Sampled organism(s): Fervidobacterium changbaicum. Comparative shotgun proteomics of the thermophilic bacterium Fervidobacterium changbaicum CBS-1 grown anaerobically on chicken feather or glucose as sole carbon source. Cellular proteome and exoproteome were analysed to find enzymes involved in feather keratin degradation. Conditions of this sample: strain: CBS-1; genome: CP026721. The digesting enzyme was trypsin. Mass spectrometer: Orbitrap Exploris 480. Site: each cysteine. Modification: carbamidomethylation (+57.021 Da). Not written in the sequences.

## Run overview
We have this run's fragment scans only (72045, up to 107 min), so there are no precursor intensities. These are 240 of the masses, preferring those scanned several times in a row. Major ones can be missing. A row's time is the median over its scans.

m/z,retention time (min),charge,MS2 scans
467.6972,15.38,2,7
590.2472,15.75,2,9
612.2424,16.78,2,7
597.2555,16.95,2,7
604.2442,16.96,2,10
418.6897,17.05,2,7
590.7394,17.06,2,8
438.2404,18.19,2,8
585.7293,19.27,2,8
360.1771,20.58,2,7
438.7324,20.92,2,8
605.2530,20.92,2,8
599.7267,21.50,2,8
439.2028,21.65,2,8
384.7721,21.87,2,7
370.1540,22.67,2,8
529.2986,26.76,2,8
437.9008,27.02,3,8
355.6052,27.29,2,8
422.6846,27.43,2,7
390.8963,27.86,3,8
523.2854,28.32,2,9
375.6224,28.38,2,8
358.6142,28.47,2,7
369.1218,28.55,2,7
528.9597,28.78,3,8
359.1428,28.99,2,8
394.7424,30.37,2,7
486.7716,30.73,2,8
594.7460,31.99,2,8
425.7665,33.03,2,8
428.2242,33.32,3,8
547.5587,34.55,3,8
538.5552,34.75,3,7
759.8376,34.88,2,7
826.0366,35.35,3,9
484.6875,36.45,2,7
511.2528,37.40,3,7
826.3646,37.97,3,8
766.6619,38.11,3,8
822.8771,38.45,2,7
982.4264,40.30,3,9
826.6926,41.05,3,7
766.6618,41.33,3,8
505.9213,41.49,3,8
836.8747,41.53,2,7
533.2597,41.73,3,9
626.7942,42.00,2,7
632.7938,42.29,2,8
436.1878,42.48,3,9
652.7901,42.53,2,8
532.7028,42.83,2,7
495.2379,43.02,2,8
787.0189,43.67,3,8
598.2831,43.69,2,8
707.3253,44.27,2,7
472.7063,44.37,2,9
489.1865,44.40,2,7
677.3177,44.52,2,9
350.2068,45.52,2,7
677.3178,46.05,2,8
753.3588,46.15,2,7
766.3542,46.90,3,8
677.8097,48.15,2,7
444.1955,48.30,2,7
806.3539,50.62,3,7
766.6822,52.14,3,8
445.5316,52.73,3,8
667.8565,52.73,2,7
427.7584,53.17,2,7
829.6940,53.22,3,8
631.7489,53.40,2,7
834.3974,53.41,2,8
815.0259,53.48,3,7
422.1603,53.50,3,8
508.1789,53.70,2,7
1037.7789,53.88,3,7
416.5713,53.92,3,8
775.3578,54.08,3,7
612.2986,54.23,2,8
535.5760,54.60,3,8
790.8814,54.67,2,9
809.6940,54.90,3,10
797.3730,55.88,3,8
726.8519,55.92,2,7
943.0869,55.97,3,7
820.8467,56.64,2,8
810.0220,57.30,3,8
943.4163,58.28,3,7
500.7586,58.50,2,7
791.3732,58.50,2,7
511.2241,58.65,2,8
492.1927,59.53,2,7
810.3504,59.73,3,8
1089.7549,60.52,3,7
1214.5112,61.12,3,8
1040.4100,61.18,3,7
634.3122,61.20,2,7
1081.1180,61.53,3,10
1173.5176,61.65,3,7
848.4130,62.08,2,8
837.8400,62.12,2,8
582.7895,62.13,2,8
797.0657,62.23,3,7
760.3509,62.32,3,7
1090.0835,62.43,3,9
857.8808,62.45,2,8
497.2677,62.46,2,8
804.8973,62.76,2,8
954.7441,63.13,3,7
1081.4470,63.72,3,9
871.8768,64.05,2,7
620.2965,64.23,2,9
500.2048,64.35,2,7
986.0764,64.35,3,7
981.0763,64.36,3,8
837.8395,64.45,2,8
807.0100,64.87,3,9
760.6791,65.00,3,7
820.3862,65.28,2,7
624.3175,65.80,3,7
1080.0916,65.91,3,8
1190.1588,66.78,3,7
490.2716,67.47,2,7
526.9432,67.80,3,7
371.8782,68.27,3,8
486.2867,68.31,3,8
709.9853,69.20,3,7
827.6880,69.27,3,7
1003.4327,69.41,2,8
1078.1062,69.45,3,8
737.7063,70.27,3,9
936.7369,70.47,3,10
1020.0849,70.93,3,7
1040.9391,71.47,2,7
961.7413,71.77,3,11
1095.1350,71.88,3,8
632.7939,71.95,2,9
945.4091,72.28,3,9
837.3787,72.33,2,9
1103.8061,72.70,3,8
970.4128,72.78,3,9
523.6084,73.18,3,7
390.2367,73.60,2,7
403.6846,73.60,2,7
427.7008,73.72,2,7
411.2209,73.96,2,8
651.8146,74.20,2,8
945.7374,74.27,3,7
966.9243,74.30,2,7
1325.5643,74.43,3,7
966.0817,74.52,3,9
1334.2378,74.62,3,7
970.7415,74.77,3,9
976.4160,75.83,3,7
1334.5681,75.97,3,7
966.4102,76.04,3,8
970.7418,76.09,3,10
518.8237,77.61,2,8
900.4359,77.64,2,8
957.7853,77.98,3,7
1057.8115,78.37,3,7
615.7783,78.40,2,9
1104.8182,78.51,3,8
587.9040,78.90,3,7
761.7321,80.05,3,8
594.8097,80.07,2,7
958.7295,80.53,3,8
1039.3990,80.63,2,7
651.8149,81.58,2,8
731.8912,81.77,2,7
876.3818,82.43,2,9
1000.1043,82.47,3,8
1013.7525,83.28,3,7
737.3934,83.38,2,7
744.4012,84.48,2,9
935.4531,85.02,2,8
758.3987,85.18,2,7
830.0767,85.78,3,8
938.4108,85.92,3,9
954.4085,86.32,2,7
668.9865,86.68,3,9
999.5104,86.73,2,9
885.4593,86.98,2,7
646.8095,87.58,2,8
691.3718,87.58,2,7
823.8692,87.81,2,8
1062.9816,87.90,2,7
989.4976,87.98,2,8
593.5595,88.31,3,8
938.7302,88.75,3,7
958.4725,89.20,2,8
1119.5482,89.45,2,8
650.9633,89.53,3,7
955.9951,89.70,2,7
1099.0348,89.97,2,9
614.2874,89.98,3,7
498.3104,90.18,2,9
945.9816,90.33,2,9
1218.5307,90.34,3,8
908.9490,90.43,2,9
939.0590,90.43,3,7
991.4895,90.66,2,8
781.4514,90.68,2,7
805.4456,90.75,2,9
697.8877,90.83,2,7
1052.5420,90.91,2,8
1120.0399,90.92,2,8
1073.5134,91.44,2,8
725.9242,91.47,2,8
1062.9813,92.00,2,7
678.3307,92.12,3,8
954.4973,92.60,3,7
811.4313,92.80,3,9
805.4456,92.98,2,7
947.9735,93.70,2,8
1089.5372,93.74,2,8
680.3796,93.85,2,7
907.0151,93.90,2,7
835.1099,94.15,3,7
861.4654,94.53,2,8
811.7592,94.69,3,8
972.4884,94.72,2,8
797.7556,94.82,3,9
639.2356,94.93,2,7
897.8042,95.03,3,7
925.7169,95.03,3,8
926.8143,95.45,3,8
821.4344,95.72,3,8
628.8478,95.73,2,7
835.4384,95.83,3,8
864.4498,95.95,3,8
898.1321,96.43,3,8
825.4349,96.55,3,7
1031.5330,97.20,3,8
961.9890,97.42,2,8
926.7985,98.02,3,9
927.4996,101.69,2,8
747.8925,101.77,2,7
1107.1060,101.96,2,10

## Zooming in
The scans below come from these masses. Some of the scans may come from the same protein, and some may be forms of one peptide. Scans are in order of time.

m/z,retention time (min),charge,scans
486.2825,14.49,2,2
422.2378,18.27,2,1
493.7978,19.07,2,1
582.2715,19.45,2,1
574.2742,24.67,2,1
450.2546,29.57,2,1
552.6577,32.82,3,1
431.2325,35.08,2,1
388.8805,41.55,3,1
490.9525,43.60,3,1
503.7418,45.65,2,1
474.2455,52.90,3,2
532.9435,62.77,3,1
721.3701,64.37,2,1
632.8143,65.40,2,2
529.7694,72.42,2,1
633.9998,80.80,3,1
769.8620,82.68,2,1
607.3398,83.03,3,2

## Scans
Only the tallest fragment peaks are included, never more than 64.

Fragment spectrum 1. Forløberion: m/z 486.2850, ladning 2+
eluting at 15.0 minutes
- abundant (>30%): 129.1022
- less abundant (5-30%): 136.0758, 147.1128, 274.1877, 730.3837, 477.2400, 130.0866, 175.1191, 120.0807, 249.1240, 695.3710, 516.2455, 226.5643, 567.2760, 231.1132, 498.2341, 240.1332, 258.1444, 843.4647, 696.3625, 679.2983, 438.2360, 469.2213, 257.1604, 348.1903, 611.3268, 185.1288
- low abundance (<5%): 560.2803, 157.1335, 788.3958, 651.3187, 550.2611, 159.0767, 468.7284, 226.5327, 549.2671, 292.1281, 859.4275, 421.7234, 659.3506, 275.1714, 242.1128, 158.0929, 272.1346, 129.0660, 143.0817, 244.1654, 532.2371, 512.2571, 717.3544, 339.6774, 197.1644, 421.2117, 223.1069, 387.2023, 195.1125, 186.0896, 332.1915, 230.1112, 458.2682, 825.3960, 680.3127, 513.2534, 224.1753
Top hit: KIAVAENAR
Probability: 90%
From: Manganese transport regulator (CBS1_00900, A0ABX5QPP2)
Labelled peaks:
175.12: y1
560.28: y5
659.35: y6
730.38: y7
843.46: y8
158.09: y1-NH3
272.13: y5-NH3^2
224.18: b2-H2O

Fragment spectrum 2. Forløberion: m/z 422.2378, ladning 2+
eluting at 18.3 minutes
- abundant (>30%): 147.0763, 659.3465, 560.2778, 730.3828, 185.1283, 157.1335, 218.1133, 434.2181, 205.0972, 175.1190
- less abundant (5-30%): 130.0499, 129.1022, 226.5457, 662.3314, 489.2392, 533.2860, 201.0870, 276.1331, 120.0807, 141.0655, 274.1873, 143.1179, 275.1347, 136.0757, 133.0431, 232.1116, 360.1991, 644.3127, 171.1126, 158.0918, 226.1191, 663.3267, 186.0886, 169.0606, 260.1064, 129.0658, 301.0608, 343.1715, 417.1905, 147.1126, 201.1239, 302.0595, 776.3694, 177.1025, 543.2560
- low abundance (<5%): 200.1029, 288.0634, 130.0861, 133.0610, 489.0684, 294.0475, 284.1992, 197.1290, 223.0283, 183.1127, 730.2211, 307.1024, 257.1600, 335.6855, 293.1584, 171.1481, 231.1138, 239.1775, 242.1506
Compared with scan 1, the neutral mass is about 128.09 Da lighter. Recurring here: scan 1's y1, y5, y6 and y7.
Top hit: IAVAENAR
Probability: 99%
From: Manganese transport regulator (CBS1_00900, A0ABX5QPP2)
Labelled peaks:
175.12: y1
360.20: y3
489.24: y4
560.28: y5
659.35: y6
730.38: y7
185.13: b2
284.20: b3
158.09: y1-NH3
343.17: y3-NH3
543.26: y5-NH3
157.13: a2
242.15: internal AVA

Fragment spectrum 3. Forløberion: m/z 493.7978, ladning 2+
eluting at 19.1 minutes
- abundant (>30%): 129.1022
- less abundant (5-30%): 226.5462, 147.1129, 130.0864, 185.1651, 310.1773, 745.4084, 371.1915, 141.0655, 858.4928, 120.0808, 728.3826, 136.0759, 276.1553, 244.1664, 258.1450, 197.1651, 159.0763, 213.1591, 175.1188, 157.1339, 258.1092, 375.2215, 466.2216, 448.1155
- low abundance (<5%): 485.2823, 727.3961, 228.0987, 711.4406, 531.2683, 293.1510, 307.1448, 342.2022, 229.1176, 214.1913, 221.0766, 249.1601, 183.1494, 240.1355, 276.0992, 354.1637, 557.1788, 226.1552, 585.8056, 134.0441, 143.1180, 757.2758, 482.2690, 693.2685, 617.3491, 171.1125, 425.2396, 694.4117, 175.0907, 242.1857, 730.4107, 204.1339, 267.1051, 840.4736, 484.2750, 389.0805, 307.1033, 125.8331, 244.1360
Top hit: KIQEIVEK
Probability: 99%
From: YjbQ family protein (CBS1_08065, A0ABX5QT26)
Labelled peaks:
147.11: y1
276.16: y2
375.22: y3
617.35: y5
745.41: y6
858.49: y7
242.19: b2
711.44: b6
840.47: b7
129.10: y1-H2O
130.09: y1-NH3
258.15: y2-H2O
727.40: y6-H2O
728.38: y6-NH3
694.41: b6-NH3
214.19: a2
485.28: precursor-NH3^2
342.20: internal EIV
371.19: internal IQE
484.28: internal IQEI

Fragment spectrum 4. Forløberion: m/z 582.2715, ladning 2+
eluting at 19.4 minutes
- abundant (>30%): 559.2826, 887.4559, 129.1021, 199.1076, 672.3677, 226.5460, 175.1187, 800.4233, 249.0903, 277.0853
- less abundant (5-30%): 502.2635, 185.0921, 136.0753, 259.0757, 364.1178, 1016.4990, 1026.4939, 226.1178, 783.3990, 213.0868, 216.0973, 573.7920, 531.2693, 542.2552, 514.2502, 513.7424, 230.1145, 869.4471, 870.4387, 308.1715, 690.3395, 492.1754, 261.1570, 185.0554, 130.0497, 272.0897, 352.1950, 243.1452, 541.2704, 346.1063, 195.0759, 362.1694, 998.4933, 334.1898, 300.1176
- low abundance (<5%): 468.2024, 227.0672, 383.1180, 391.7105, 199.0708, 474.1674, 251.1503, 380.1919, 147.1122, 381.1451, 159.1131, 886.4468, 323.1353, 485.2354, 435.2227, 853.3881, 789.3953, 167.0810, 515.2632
Top hit: M[+15.9949]ESQLGPTER
Probability: 99%
From: Manganese transport regulator (CBS1_00900, A0ABX5QPP2)
Labelled peaks:
175.12: y1
502.26: y4
559.28: y5
672.37: y6
800.42: y7
887.46: y8
1016.50: y9
277.09: b2
364.12: b3
492.18: b4
485.24: y4-NH3
541.27: y5-H2O
542.26: y5-NH3
783.40: y7-NH3
391.71: y7-H2O^2
869.45: y8-H2O
870.44: y8-NH3
435.22: y8-H2O^2
998.49: y9-H2O
213.09: b2-CH4SO
259.08: b2-H2O
300.12: b3-CH4SO
346.11: b3-H2O
474.17: b4-H2O
249.09: a2
199.11: internal PT
216.10: internal SQ

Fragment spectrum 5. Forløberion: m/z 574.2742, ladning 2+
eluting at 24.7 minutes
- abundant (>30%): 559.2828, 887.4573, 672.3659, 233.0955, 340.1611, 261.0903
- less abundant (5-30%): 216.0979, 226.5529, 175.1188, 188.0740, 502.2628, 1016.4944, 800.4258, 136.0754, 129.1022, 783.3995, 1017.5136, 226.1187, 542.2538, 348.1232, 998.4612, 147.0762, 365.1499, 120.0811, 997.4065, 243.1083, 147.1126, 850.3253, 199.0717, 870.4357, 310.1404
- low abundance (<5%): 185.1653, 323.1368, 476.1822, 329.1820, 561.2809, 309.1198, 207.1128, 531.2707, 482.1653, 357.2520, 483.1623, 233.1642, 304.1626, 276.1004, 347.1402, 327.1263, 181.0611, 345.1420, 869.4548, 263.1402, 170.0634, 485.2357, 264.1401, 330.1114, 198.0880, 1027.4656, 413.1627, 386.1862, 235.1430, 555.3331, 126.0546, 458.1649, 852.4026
Relative to scan 4, the neutral mass is about 15.99 Da lighter. Recurring here: that scan's y1, y4, y5, y6, y7, y8 and y9. Moved by the same mass: that scan's b2 to 261.09, b3 to 348.12, b4 to 476.18.
Top hit: MESQLGPTER
Probability: 99%
From: Manganese transport regulator (CBS1_00900, A0ABX5QPP2)
Labelled peaks:
175.12: y1
304.16: y2
502.26: y4
559.28: y5
672.37: y6
800.43: y7
887.46: y8
1016.49: y9
261.09: b2
348.12: b3
476.18: b4
485.24: y4-NH3
542.25: y5-NH3
783.40: y7-NH3
869.45: y8-H2O
870.44: y8-NH3
330.11: b3-H2O
458.16: b4-H2O
233.10: a2
198.09: internal SQ-H2O
216.10: internal SQ
329.18: internal SQL
345.14: internal ESQ

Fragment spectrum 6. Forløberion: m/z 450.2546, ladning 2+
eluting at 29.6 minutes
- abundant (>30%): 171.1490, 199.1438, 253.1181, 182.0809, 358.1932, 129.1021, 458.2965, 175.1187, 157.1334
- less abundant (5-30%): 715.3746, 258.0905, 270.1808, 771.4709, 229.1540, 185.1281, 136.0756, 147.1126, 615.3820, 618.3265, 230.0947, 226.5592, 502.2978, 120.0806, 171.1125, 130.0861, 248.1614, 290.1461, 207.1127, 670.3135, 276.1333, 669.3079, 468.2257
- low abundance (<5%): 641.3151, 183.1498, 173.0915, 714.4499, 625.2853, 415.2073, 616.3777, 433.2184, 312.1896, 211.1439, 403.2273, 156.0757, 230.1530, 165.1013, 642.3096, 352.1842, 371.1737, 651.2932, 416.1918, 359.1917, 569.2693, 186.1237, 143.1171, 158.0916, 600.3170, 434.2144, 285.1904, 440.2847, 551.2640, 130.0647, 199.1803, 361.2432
Top hit: LAPCPLTK
Probability: 99%
From: Manganese transport regulator (CBS1_00900, A0ABX5QPP2)
Labelled peaks:
147.11: y1
248.16: y2
361.24: y3
458.30: y4
618.33: y5
715.37: y6
358.19: y6^2
185.13: b2
129.10: y1-H2O
130.09: y1-NH3
440.28: y4-H2O
600.32: y5-H2O
157.13: a2
312.19: internal PLT
371.17: internal CPL
468.23: internal PCPL
Likely co-fragmented peptide: KGVIVLDR, 2+, precursor 450.29. Ions: y1 175.12, b2 186.12, b3 285.19, y2 290.15, y3 403.23, y4 502.30, y5 615.38, y6 714.45, y7 771.47

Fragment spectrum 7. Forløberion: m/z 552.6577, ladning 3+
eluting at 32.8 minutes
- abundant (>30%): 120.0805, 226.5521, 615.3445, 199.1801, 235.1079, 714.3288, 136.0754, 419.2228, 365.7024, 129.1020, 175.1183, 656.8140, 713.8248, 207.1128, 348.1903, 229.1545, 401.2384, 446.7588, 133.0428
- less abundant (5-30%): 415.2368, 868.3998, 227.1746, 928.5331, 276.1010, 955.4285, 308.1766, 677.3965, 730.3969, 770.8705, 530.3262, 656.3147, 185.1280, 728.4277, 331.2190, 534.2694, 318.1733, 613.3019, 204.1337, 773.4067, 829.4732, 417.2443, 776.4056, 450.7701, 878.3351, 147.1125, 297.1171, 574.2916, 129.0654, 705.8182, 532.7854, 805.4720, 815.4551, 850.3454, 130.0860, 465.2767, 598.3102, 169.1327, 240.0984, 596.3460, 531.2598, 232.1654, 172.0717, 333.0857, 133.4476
Top hit: ILTHHQVVLPVTNGK
Probability: 99%
From: YjbQ family protein (CBS1_08065, A0ABX5QT26)
Labelled peaks:
147.11: y1
204.13: y2
318.17: y3
419.22: y4
615.34: y6
308.18: y6^2
728.43: y7
596.35: y11^2
227.17: b2
465.28: b4
730.40: b6
365.70: b6^2
829.47: b7
415.24: b7^2
928.53: b8
129.10: y1-H2O
130.09: y1-NH3
199.18: a2

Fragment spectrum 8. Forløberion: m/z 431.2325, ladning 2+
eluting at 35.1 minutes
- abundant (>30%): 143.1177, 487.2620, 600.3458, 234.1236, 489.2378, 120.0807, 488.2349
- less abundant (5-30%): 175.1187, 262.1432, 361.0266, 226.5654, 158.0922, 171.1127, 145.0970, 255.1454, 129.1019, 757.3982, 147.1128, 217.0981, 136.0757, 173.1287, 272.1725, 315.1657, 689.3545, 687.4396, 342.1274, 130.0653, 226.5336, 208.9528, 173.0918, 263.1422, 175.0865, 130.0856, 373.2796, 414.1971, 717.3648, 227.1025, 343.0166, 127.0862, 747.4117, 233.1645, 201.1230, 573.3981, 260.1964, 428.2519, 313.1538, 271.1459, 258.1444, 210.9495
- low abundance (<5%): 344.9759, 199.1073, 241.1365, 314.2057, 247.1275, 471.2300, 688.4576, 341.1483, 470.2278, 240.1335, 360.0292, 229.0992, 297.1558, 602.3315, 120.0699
Top hit: NFLSQPR
Probability: 98%
From: Manganese transport regulator (CBS1_00900, A0ABX5QPP2)
Labelled peaks:
175.12: y1
272.17: y2
487.26: y4
600.35: y5
747.41: y6
158.09: y1-NH3
255.15: y2-NH3
234.12: a2
120.08: Imm-F

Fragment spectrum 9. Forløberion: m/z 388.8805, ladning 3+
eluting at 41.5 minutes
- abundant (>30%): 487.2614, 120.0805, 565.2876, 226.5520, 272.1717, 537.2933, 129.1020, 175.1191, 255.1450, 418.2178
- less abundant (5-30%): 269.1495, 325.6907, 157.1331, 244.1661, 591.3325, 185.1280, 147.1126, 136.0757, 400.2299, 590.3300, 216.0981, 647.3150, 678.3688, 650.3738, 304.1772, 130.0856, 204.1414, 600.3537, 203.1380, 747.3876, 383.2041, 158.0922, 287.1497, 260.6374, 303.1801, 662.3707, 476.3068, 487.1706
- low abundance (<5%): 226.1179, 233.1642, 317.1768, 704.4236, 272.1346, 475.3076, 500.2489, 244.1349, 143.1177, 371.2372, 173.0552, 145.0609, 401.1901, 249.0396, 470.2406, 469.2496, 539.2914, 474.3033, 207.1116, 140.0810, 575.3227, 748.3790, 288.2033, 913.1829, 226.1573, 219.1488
Against scan 8, the neutral mass is about 303.17 Da heavier. Shared peaks include that scan's y1, y2, y4 and y5.
Top hit: FRNFLSQPR
Probability: 99%
From: Manganese transport regulator (CBS1_00900, A0ABX5QPP2)
Labelled peaks:
175.12: y1
272.17: y2
400.23: y3
487.26: y4
244.13: y4^2
600.35: y5
304.18: b2
418.22: b3
565.29: b4
678.37: b5
383.20: b6^2
158.09: y1-NH3
255.15: y2-NH3
469.25: y4-H2O
470.24: y4-NH3
287.15: b2-NH3
401.19: b3-NH3
747.39: b6-H2O
748.38: b6-NH3
537.29: a4
650.37: a5
216.10: internal SQ
226.12: internal QP
120.08: Imm-F

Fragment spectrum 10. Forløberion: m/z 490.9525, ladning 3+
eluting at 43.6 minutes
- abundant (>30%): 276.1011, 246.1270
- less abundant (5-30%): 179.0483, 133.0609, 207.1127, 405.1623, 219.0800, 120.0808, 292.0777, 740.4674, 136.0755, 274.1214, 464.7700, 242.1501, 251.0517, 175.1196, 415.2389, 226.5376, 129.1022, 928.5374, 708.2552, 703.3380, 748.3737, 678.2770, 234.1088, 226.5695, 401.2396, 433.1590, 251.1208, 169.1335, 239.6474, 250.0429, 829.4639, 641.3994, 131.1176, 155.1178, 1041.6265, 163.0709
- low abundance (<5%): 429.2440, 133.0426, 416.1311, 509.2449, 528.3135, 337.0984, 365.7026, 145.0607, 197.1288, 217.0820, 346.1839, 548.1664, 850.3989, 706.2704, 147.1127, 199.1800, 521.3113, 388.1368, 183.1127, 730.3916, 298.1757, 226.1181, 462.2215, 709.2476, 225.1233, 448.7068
Relative to scan 7, the neutral mass is about 185.12 Da lighter. Shared peaks include that scan's b6, b6^2, b7, b7^2 and b8. Moved by the same mass: that scan's y3 to 133.06 (y1 here), y4 to 234.11 (y2 here).
Top hit: ILTHHQVVLPVTN
Probability: 85%
From: YjbQ family protein (CBS1_08065, A0ABX5QT26)
Labelled peaks:
133.06: y1
234.11: y2
730.39: b6
365.70: b6^2
829.46: b7
415.24: b7^2
928.54: b8
464.77: b8^2
1041.63: b9
521.31: b9^2
217.08: y2-NH3
199.18: a2

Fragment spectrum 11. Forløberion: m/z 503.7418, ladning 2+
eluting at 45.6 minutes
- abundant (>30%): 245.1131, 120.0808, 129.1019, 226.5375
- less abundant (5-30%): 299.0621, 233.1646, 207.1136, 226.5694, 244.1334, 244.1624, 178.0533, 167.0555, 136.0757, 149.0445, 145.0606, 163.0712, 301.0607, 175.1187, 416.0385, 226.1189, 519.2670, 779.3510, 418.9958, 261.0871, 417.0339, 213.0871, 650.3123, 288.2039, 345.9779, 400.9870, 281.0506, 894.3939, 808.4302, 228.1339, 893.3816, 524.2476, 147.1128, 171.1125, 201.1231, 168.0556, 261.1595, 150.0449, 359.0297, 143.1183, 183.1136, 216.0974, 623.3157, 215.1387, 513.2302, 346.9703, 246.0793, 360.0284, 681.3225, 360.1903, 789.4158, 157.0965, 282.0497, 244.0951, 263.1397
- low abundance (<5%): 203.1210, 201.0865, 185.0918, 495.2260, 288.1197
Top hit: LNEMGWTR
Probability: 90%
From: Manganese transport regulator (CBS1_00900, A0ABX5QPP2)
Labelled peaks:
175.12: y1
519.27: y4
650.31: y5
779.35: y6
228.13: b2
495.23: precursor-NH3^2

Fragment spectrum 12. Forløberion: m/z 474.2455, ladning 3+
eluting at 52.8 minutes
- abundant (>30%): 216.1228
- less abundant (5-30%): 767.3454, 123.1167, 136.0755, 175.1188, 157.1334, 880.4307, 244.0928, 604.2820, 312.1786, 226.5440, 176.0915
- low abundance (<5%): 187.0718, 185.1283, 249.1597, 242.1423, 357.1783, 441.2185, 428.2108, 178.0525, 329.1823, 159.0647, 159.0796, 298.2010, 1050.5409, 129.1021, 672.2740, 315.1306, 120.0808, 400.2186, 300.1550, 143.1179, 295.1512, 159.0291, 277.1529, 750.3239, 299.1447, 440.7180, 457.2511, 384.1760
Top hit: LADAGLIYYEHR
Probability: 99%
From: Manganese transport regulator (CBS1_00900, A0ABX5QPP2)
Labelled peaks:
175.12: y1
312.18: y2
441.22: y3
604.28: y4
767.35: y5
384.18: y5^2
880.43: y6
440.72: y6^2
1050.54: y8
185.13: b2
300.16: b3
428.21: b5
295.15: y2-NH3
750.32: y5-NH3
157.13: a2
400.22: a5
244.09: internal DAG
315.13: internal ADAG
357.18: internal DAGL
136.08: Imm-Y

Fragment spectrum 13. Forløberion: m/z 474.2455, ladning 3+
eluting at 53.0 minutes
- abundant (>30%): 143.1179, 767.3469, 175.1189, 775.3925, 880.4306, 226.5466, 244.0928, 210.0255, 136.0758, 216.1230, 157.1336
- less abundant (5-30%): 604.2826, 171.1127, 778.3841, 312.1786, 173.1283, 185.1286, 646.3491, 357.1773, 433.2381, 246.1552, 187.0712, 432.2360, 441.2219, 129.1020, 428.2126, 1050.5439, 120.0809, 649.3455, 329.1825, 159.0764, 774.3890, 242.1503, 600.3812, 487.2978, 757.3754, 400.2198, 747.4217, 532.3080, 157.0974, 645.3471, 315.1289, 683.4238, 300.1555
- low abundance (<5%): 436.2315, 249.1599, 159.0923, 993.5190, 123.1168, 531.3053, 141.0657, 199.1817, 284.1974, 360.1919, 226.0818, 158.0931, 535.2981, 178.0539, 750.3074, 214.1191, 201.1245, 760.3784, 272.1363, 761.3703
The same precursor as scan 12 and at about the same time. The peaks in common include scan 12's b5, y1, y2, y3, y4, y5, y6 and y8.
Top hit: LADAGLIYYEHR
Probability: 99%
From: Manganese transport regulator (CBS1_00900, A0ABX5QPP2)
Labelled peaks:
175.12: y1
312.18: y2
441.22: y3
604.28: y4
767.35: y5
880.43: y6
993.52: y7
1050.54: y8
185.13: b2
300.16: b3
428.21: b5
158.09: y1-NH3
157.13: a2
400.22: a5
242.15: internal AGL
244.09: internal DAG
284.20: internal GLI
315.13: internal ADAG
357.18: internal DAGL
136.08: Imm-Y

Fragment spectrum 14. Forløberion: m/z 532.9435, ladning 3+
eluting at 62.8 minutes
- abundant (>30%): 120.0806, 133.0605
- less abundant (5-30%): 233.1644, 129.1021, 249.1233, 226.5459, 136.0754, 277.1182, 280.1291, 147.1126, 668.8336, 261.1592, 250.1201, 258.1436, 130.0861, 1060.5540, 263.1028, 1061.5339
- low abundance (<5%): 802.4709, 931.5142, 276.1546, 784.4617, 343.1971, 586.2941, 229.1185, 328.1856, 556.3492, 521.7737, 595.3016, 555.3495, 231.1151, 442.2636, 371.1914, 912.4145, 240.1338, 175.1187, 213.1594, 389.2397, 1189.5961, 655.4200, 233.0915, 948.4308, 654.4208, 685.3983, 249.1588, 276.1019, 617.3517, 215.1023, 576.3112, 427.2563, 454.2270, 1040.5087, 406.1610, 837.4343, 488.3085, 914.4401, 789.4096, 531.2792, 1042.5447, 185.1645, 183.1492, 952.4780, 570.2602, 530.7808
Top hit: FLFEEEGKEVIEK
Probability: 99%
From: Manganese transport regulator (CBS1_00900, A0ABX5QPP2)
Labelled peaks:
147.11: y1
276.15: y2
389.24: y3
488.31: y4
617.35: y5
802.47: y7
931.51: y8
1060.55: y9
530.78: y9^2
1189.60: y10
595.30: y10^2
668.83: y11^2
261.16: b2
129.10: y1-H2O
130.09: y1-NH3
258.14: y2-H2O
784.46: y7-H2O
1042.54: y9-H2O
521.77: y9-H2O^2
586.29: y10-H2O^2
233.16: a2
185.16: internal VI-CO
213.16: internal VI
229.12: internal EV
249.12: internal FE-CO
277.12: internal FE
406.16: internal FEE
120.08: Imm-F
531.28: y9^2 iso1

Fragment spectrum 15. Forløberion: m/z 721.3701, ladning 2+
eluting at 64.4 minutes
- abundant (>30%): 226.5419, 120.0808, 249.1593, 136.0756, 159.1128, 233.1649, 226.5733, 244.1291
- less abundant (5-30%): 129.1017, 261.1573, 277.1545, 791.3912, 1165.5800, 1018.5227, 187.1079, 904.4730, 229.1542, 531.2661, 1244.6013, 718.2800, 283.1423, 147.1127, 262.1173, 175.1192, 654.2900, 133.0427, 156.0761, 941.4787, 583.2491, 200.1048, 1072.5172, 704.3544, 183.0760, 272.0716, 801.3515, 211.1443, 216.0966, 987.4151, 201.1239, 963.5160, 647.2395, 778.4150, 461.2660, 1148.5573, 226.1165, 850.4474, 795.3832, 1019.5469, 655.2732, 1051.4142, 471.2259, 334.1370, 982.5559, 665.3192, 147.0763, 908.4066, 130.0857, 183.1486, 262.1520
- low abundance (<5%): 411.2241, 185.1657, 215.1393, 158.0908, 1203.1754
Top hit: IYFNLSENTVNK
Probability: 99%
From: Manganese transport regulator (CBS1_00900, A0ABX5QPP2)
Labelled peaks:
147.11: y1
261.16: y2
461.27: y4
704.35: y6
791.39: y7
904.47: y8
1018.52: y9
1165.58: y10
277.15: b2
129.10: y1-H2O
130.09: y1-NH3
244.13: y2-NH3
1148.56: y10-NH3
249.16: a2
120.08: Imm-F
136.08: Imm-Y

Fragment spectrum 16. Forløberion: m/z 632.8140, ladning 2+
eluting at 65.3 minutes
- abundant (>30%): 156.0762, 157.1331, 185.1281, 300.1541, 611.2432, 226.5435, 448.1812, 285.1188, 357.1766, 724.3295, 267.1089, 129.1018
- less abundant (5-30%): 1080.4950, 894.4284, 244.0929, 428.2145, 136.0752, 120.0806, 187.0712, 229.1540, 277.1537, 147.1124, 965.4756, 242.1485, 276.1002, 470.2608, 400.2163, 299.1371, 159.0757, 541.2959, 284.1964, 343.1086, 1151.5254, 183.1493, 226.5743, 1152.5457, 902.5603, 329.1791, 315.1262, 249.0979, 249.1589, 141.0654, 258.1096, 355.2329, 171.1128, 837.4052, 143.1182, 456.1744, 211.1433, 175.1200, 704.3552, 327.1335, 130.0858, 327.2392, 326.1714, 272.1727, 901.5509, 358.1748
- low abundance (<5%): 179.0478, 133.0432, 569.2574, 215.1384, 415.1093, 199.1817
Against scan 12, the neutral mass is about 156.10 Da lighter. Recurring here: that scan's b2, b3 and b5. Moved by the same mass: that scan's y2 to 156.08 (y1 here), y3 to 285.12 (y2 here), y4 to 448.18 (y3 here), y5 to 611.24 (y4 here), y6 to 724.33 (y5 here).
Top hit: LADAGLIYYEH
Probability: 99%
From: Manganese transport regulator (CBS1_00900, A0ABX5QPP2)
Labelled peaks:
156.08: y1
285.12: y2
448.18: y3
611.24: y4
724.33: y5
837.41: y6
894.43: y7
965.48: y8
1080.50: y9
1151.53: y10
185.13: b2
300.15: b3
428.21: b5
541.30: b6
267.11: y2-H2O
157.13: a2
400.22: a5
143.12: internal GL-CO
159.08: internal AD-CO
171.11: internal GL
187.07: internal AD
242.15: internal AGL
244.09: internal DAG
249.16: internal IY-CO
258.11: internal ADA
277.15: internal IY
284.20: internal GLI
299.14: internal YY-CO
315.13: internal ADAG
327.13: internal YY
355.23: internal AGLI
357.18: internal DAGL
456.17: internal YYE
569.26: internal IYYE
136.08: Imm-Y

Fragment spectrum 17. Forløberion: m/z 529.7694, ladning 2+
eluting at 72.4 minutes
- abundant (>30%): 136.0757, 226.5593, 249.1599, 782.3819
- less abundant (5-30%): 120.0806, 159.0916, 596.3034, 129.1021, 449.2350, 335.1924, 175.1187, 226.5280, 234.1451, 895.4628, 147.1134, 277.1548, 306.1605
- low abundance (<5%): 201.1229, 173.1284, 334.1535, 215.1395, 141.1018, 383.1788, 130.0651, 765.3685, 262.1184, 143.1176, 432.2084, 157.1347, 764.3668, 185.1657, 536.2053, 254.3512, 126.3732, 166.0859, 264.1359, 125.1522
Top hit: YLWFNTSK
Probability: 99%
From: YjbQ family protein (CBS1_08065, A0ABX5QT26)
Labelled peaks:
147.11: y1
234.15: y2
335.19: y3
449.24: y4
596.30: y5
782.38: y6
895.46: y7
277.15: b2
129.10: y1-H2O
432.21: y4-NH3
764.37: y6-H2O
383.18: y6-NH3^2
249.16: a2
262.12: internal FN
306.16: internal WF-CO
334.15: internal WF
120.08: Imm-F
136.08: Imm-Y
159.09: Imm-W

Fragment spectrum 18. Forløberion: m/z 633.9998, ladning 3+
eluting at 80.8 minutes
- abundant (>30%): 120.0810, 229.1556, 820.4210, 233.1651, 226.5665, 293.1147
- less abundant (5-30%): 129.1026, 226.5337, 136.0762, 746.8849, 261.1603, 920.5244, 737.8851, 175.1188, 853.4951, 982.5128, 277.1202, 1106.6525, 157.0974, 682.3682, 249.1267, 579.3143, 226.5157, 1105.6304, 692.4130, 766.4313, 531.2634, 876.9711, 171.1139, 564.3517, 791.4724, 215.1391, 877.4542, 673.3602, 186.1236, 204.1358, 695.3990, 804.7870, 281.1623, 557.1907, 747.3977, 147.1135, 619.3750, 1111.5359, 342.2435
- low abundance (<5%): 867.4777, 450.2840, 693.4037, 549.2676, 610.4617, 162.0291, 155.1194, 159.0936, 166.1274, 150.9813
Compared with scan 14, the neutral mass is about 303.17 Da heavier. The peaks in common include that scan's b2. Shifted by that mass: scan 14's y1 to 450.28 (y3 here), y2 to 579.31 (y4 here), y3 to 692.41 (y5 here), y4 to 791.47 (y6 here), y5 to 920.52 (y7 here).
Top hit: FLFEEEGKEVIEKFR
Probability: 99%
From: Manganese transport regulator (CBS1_00900, A0ABX5QPP2)
Labelled peaks:
175.12: y1
450.28: y3
579.31: y4
692.41: y5
791.47: y6
920.52: y7
1105.63: y9
682.37: y11^2
746.88: y12^2
820.42: y13^2
876.97: y14^2
261.16: b2
281.16: y4-H2O^2
673.36: y11-H2O^2
737.89: y12-H2O^2
233.17: a2
186.12: internal GK
277.12: internal FE
120.08: Imm-F

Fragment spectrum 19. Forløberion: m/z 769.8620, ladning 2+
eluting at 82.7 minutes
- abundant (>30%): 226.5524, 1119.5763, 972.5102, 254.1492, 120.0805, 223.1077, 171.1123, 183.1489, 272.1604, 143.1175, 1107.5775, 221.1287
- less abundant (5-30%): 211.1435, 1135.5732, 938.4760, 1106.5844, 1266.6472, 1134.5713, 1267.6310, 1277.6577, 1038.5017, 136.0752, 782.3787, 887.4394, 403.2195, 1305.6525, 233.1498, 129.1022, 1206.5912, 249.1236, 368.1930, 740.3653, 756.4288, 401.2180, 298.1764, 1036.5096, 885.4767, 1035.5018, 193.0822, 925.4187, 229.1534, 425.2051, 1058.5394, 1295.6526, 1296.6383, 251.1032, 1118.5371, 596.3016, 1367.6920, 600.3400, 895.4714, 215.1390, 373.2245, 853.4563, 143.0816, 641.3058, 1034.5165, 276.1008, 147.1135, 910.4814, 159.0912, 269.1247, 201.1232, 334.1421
Compared with scan 17, the neutral mass is about 480.19 Da heavier. The peaks in common include that scan's y1, y5, y6 and y7.
Top hit: SYTEYLWFNTSK
Probability: 99%
From: YjbQ family protein (CBS1_08065, A0ABX5QT26)
Labelled peaks:
147.11: y1
596.30: y5
782.38: y6
895.47: y7
1058.54: y8
251.10: b2
129.10: y1-H2O
334.14: b3-H2O
925.42: b7-H2O
223.11: a2
120.08: Imm-F
136.08: Imm-Y
159.09: Imm-W

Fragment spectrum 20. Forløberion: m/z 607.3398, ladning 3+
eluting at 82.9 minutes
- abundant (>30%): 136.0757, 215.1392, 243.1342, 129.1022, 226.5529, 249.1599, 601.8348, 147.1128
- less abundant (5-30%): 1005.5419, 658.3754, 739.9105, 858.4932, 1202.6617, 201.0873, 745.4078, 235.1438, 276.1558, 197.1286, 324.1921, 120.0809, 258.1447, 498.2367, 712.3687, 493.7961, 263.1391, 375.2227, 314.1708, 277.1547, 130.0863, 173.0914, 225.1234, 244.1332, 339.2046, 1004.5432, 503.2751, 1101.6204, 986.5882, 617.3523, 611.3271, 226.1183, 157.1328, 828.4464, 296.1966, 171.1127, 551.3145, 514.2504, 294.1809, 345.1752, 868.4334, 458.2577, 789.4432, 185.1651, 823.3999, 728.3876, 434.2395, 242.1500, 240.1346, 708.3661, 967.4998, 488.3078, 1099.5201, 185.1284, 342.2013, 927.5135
Against scan 3, the neutral mass is about 833.42 Da heavier. Shared peaks include that scan's y1, y2, y3, y5, y6 and y7.
Top hit: ELVYITDKIQEIVEK
Probability: 99%
From: YjbQ family protein (CBS1_08065, A0ABX5QT26)
Labelled peaks:
147.11: y1
276.16: y2
375.22: y3
488.31: y4
617.35: y5
745.41: y6
858.49: y7
986.59: y8
493.80: y8^2
1101.62: y9
551.31: y9^2
1202.66: y10
601.83: y10^2
658.38: y11^2
739.91: y12^2
789.44: y13^2
243.13: b2
342.20: b3
129.10: y1-H2O
130.09: y1-NH3
258.14: y2-H2O
728.39: y6-NH3
225.12: b2-H2O
324.19: b3-H2O
828.45: b14-H2O^2
215.14: a2
235.14: internal VY-CO
242.15: internal IQ
249.16: internal YI-CO
263.14: internal VY
277.15: internal YI
345.18: internal TDK
458.26: internal ITDK
136.08: Imm-Y

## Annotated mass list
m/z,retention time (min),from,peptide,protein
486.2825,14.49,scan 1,KIAVAENAR,Manganese transport regulator (A0ABX5QPP2)
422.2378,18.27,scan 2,IAVAENAR,Manganese transport regulator (A0ABX5QPP2)
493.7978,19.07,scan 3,KIQEIVEK,YjbQ family protein (A0ABX5QT26)
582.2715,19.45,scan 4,M[+15.9949]ESQLGPTER,Manganese transport regulator (A0ABX5QPP2)
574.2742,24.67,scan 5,MESQLGPTER,Manganese transport regulator (A0ABX5QPP2)
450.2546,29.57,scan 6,LAPCPLTK,Manganese transport regulator (A0ABX5QPP2)
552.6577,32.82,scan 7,ILTHHQVVLPVTNGK,YjbQ family protein (A0ABX5QT26)
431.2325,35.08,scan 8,NFLSQPR,Manganese transport regulator (A0ABX5QPP2)
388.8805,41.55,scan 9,FRNFLSQPR,Manganese transport regulator (A0ABX5QPP2)
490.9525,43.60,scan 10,ILTHHQVVLPVTN,YjbQ family protein (A0ABX5QT26)
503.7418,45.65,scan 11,LNEMGWTR,Manganese transport regulator (A0ABX5QPP2)
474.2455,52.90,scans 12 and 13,LADAGLIYYEHR,Manganese transport regulator (A0ABX5QPP2)
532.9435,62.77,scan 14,FLFEEEGKEVIEK,Manganese transport regulator (A0ABX5QPP2)
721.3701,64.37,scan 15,IYFNLSENTVNK,Manganese transport regulator (A0ABX5QPP2)
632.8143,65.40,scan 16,LADAGLIYYEH,Manganese transport regulator (A0ABX5QPP2)
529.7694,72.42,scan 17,YLWFNTSK,YjbQ family protein (A0ABX5QT26)
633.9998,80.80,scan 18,FLFEEEGKEVIEKFR,Manganese transport regulator (A0ABX5QPP2)
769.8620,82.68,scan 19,SYTEYLWFNTSK,YjbQ family protein (A0ABX5QT26)
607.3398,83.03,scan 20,ELVYITDKIQEIVEK,YjbQ family protein (A0ABX5QT26)

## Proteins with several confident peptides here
- Scans 1, 2, 4, 5, 6, 8, 9, 11, 12, 13, 14, 15, 16 and 18: 12 peptides of Manganese transport regulator (CBS1_00900, A0ABX5QPP2). These scans cover residues 1-10, 20-27, 49-60, 71-79, 105-116, 123-144 and 147-154 of its 173 residues.
- Scans 3, 7, 10, 17, 19 and 20: 6 peptides of YjbQ family protein (CBS1_08065, A0ABX5QT26). These scans cover residues 3-14, 17-31 and 93-107 of its 136 residues.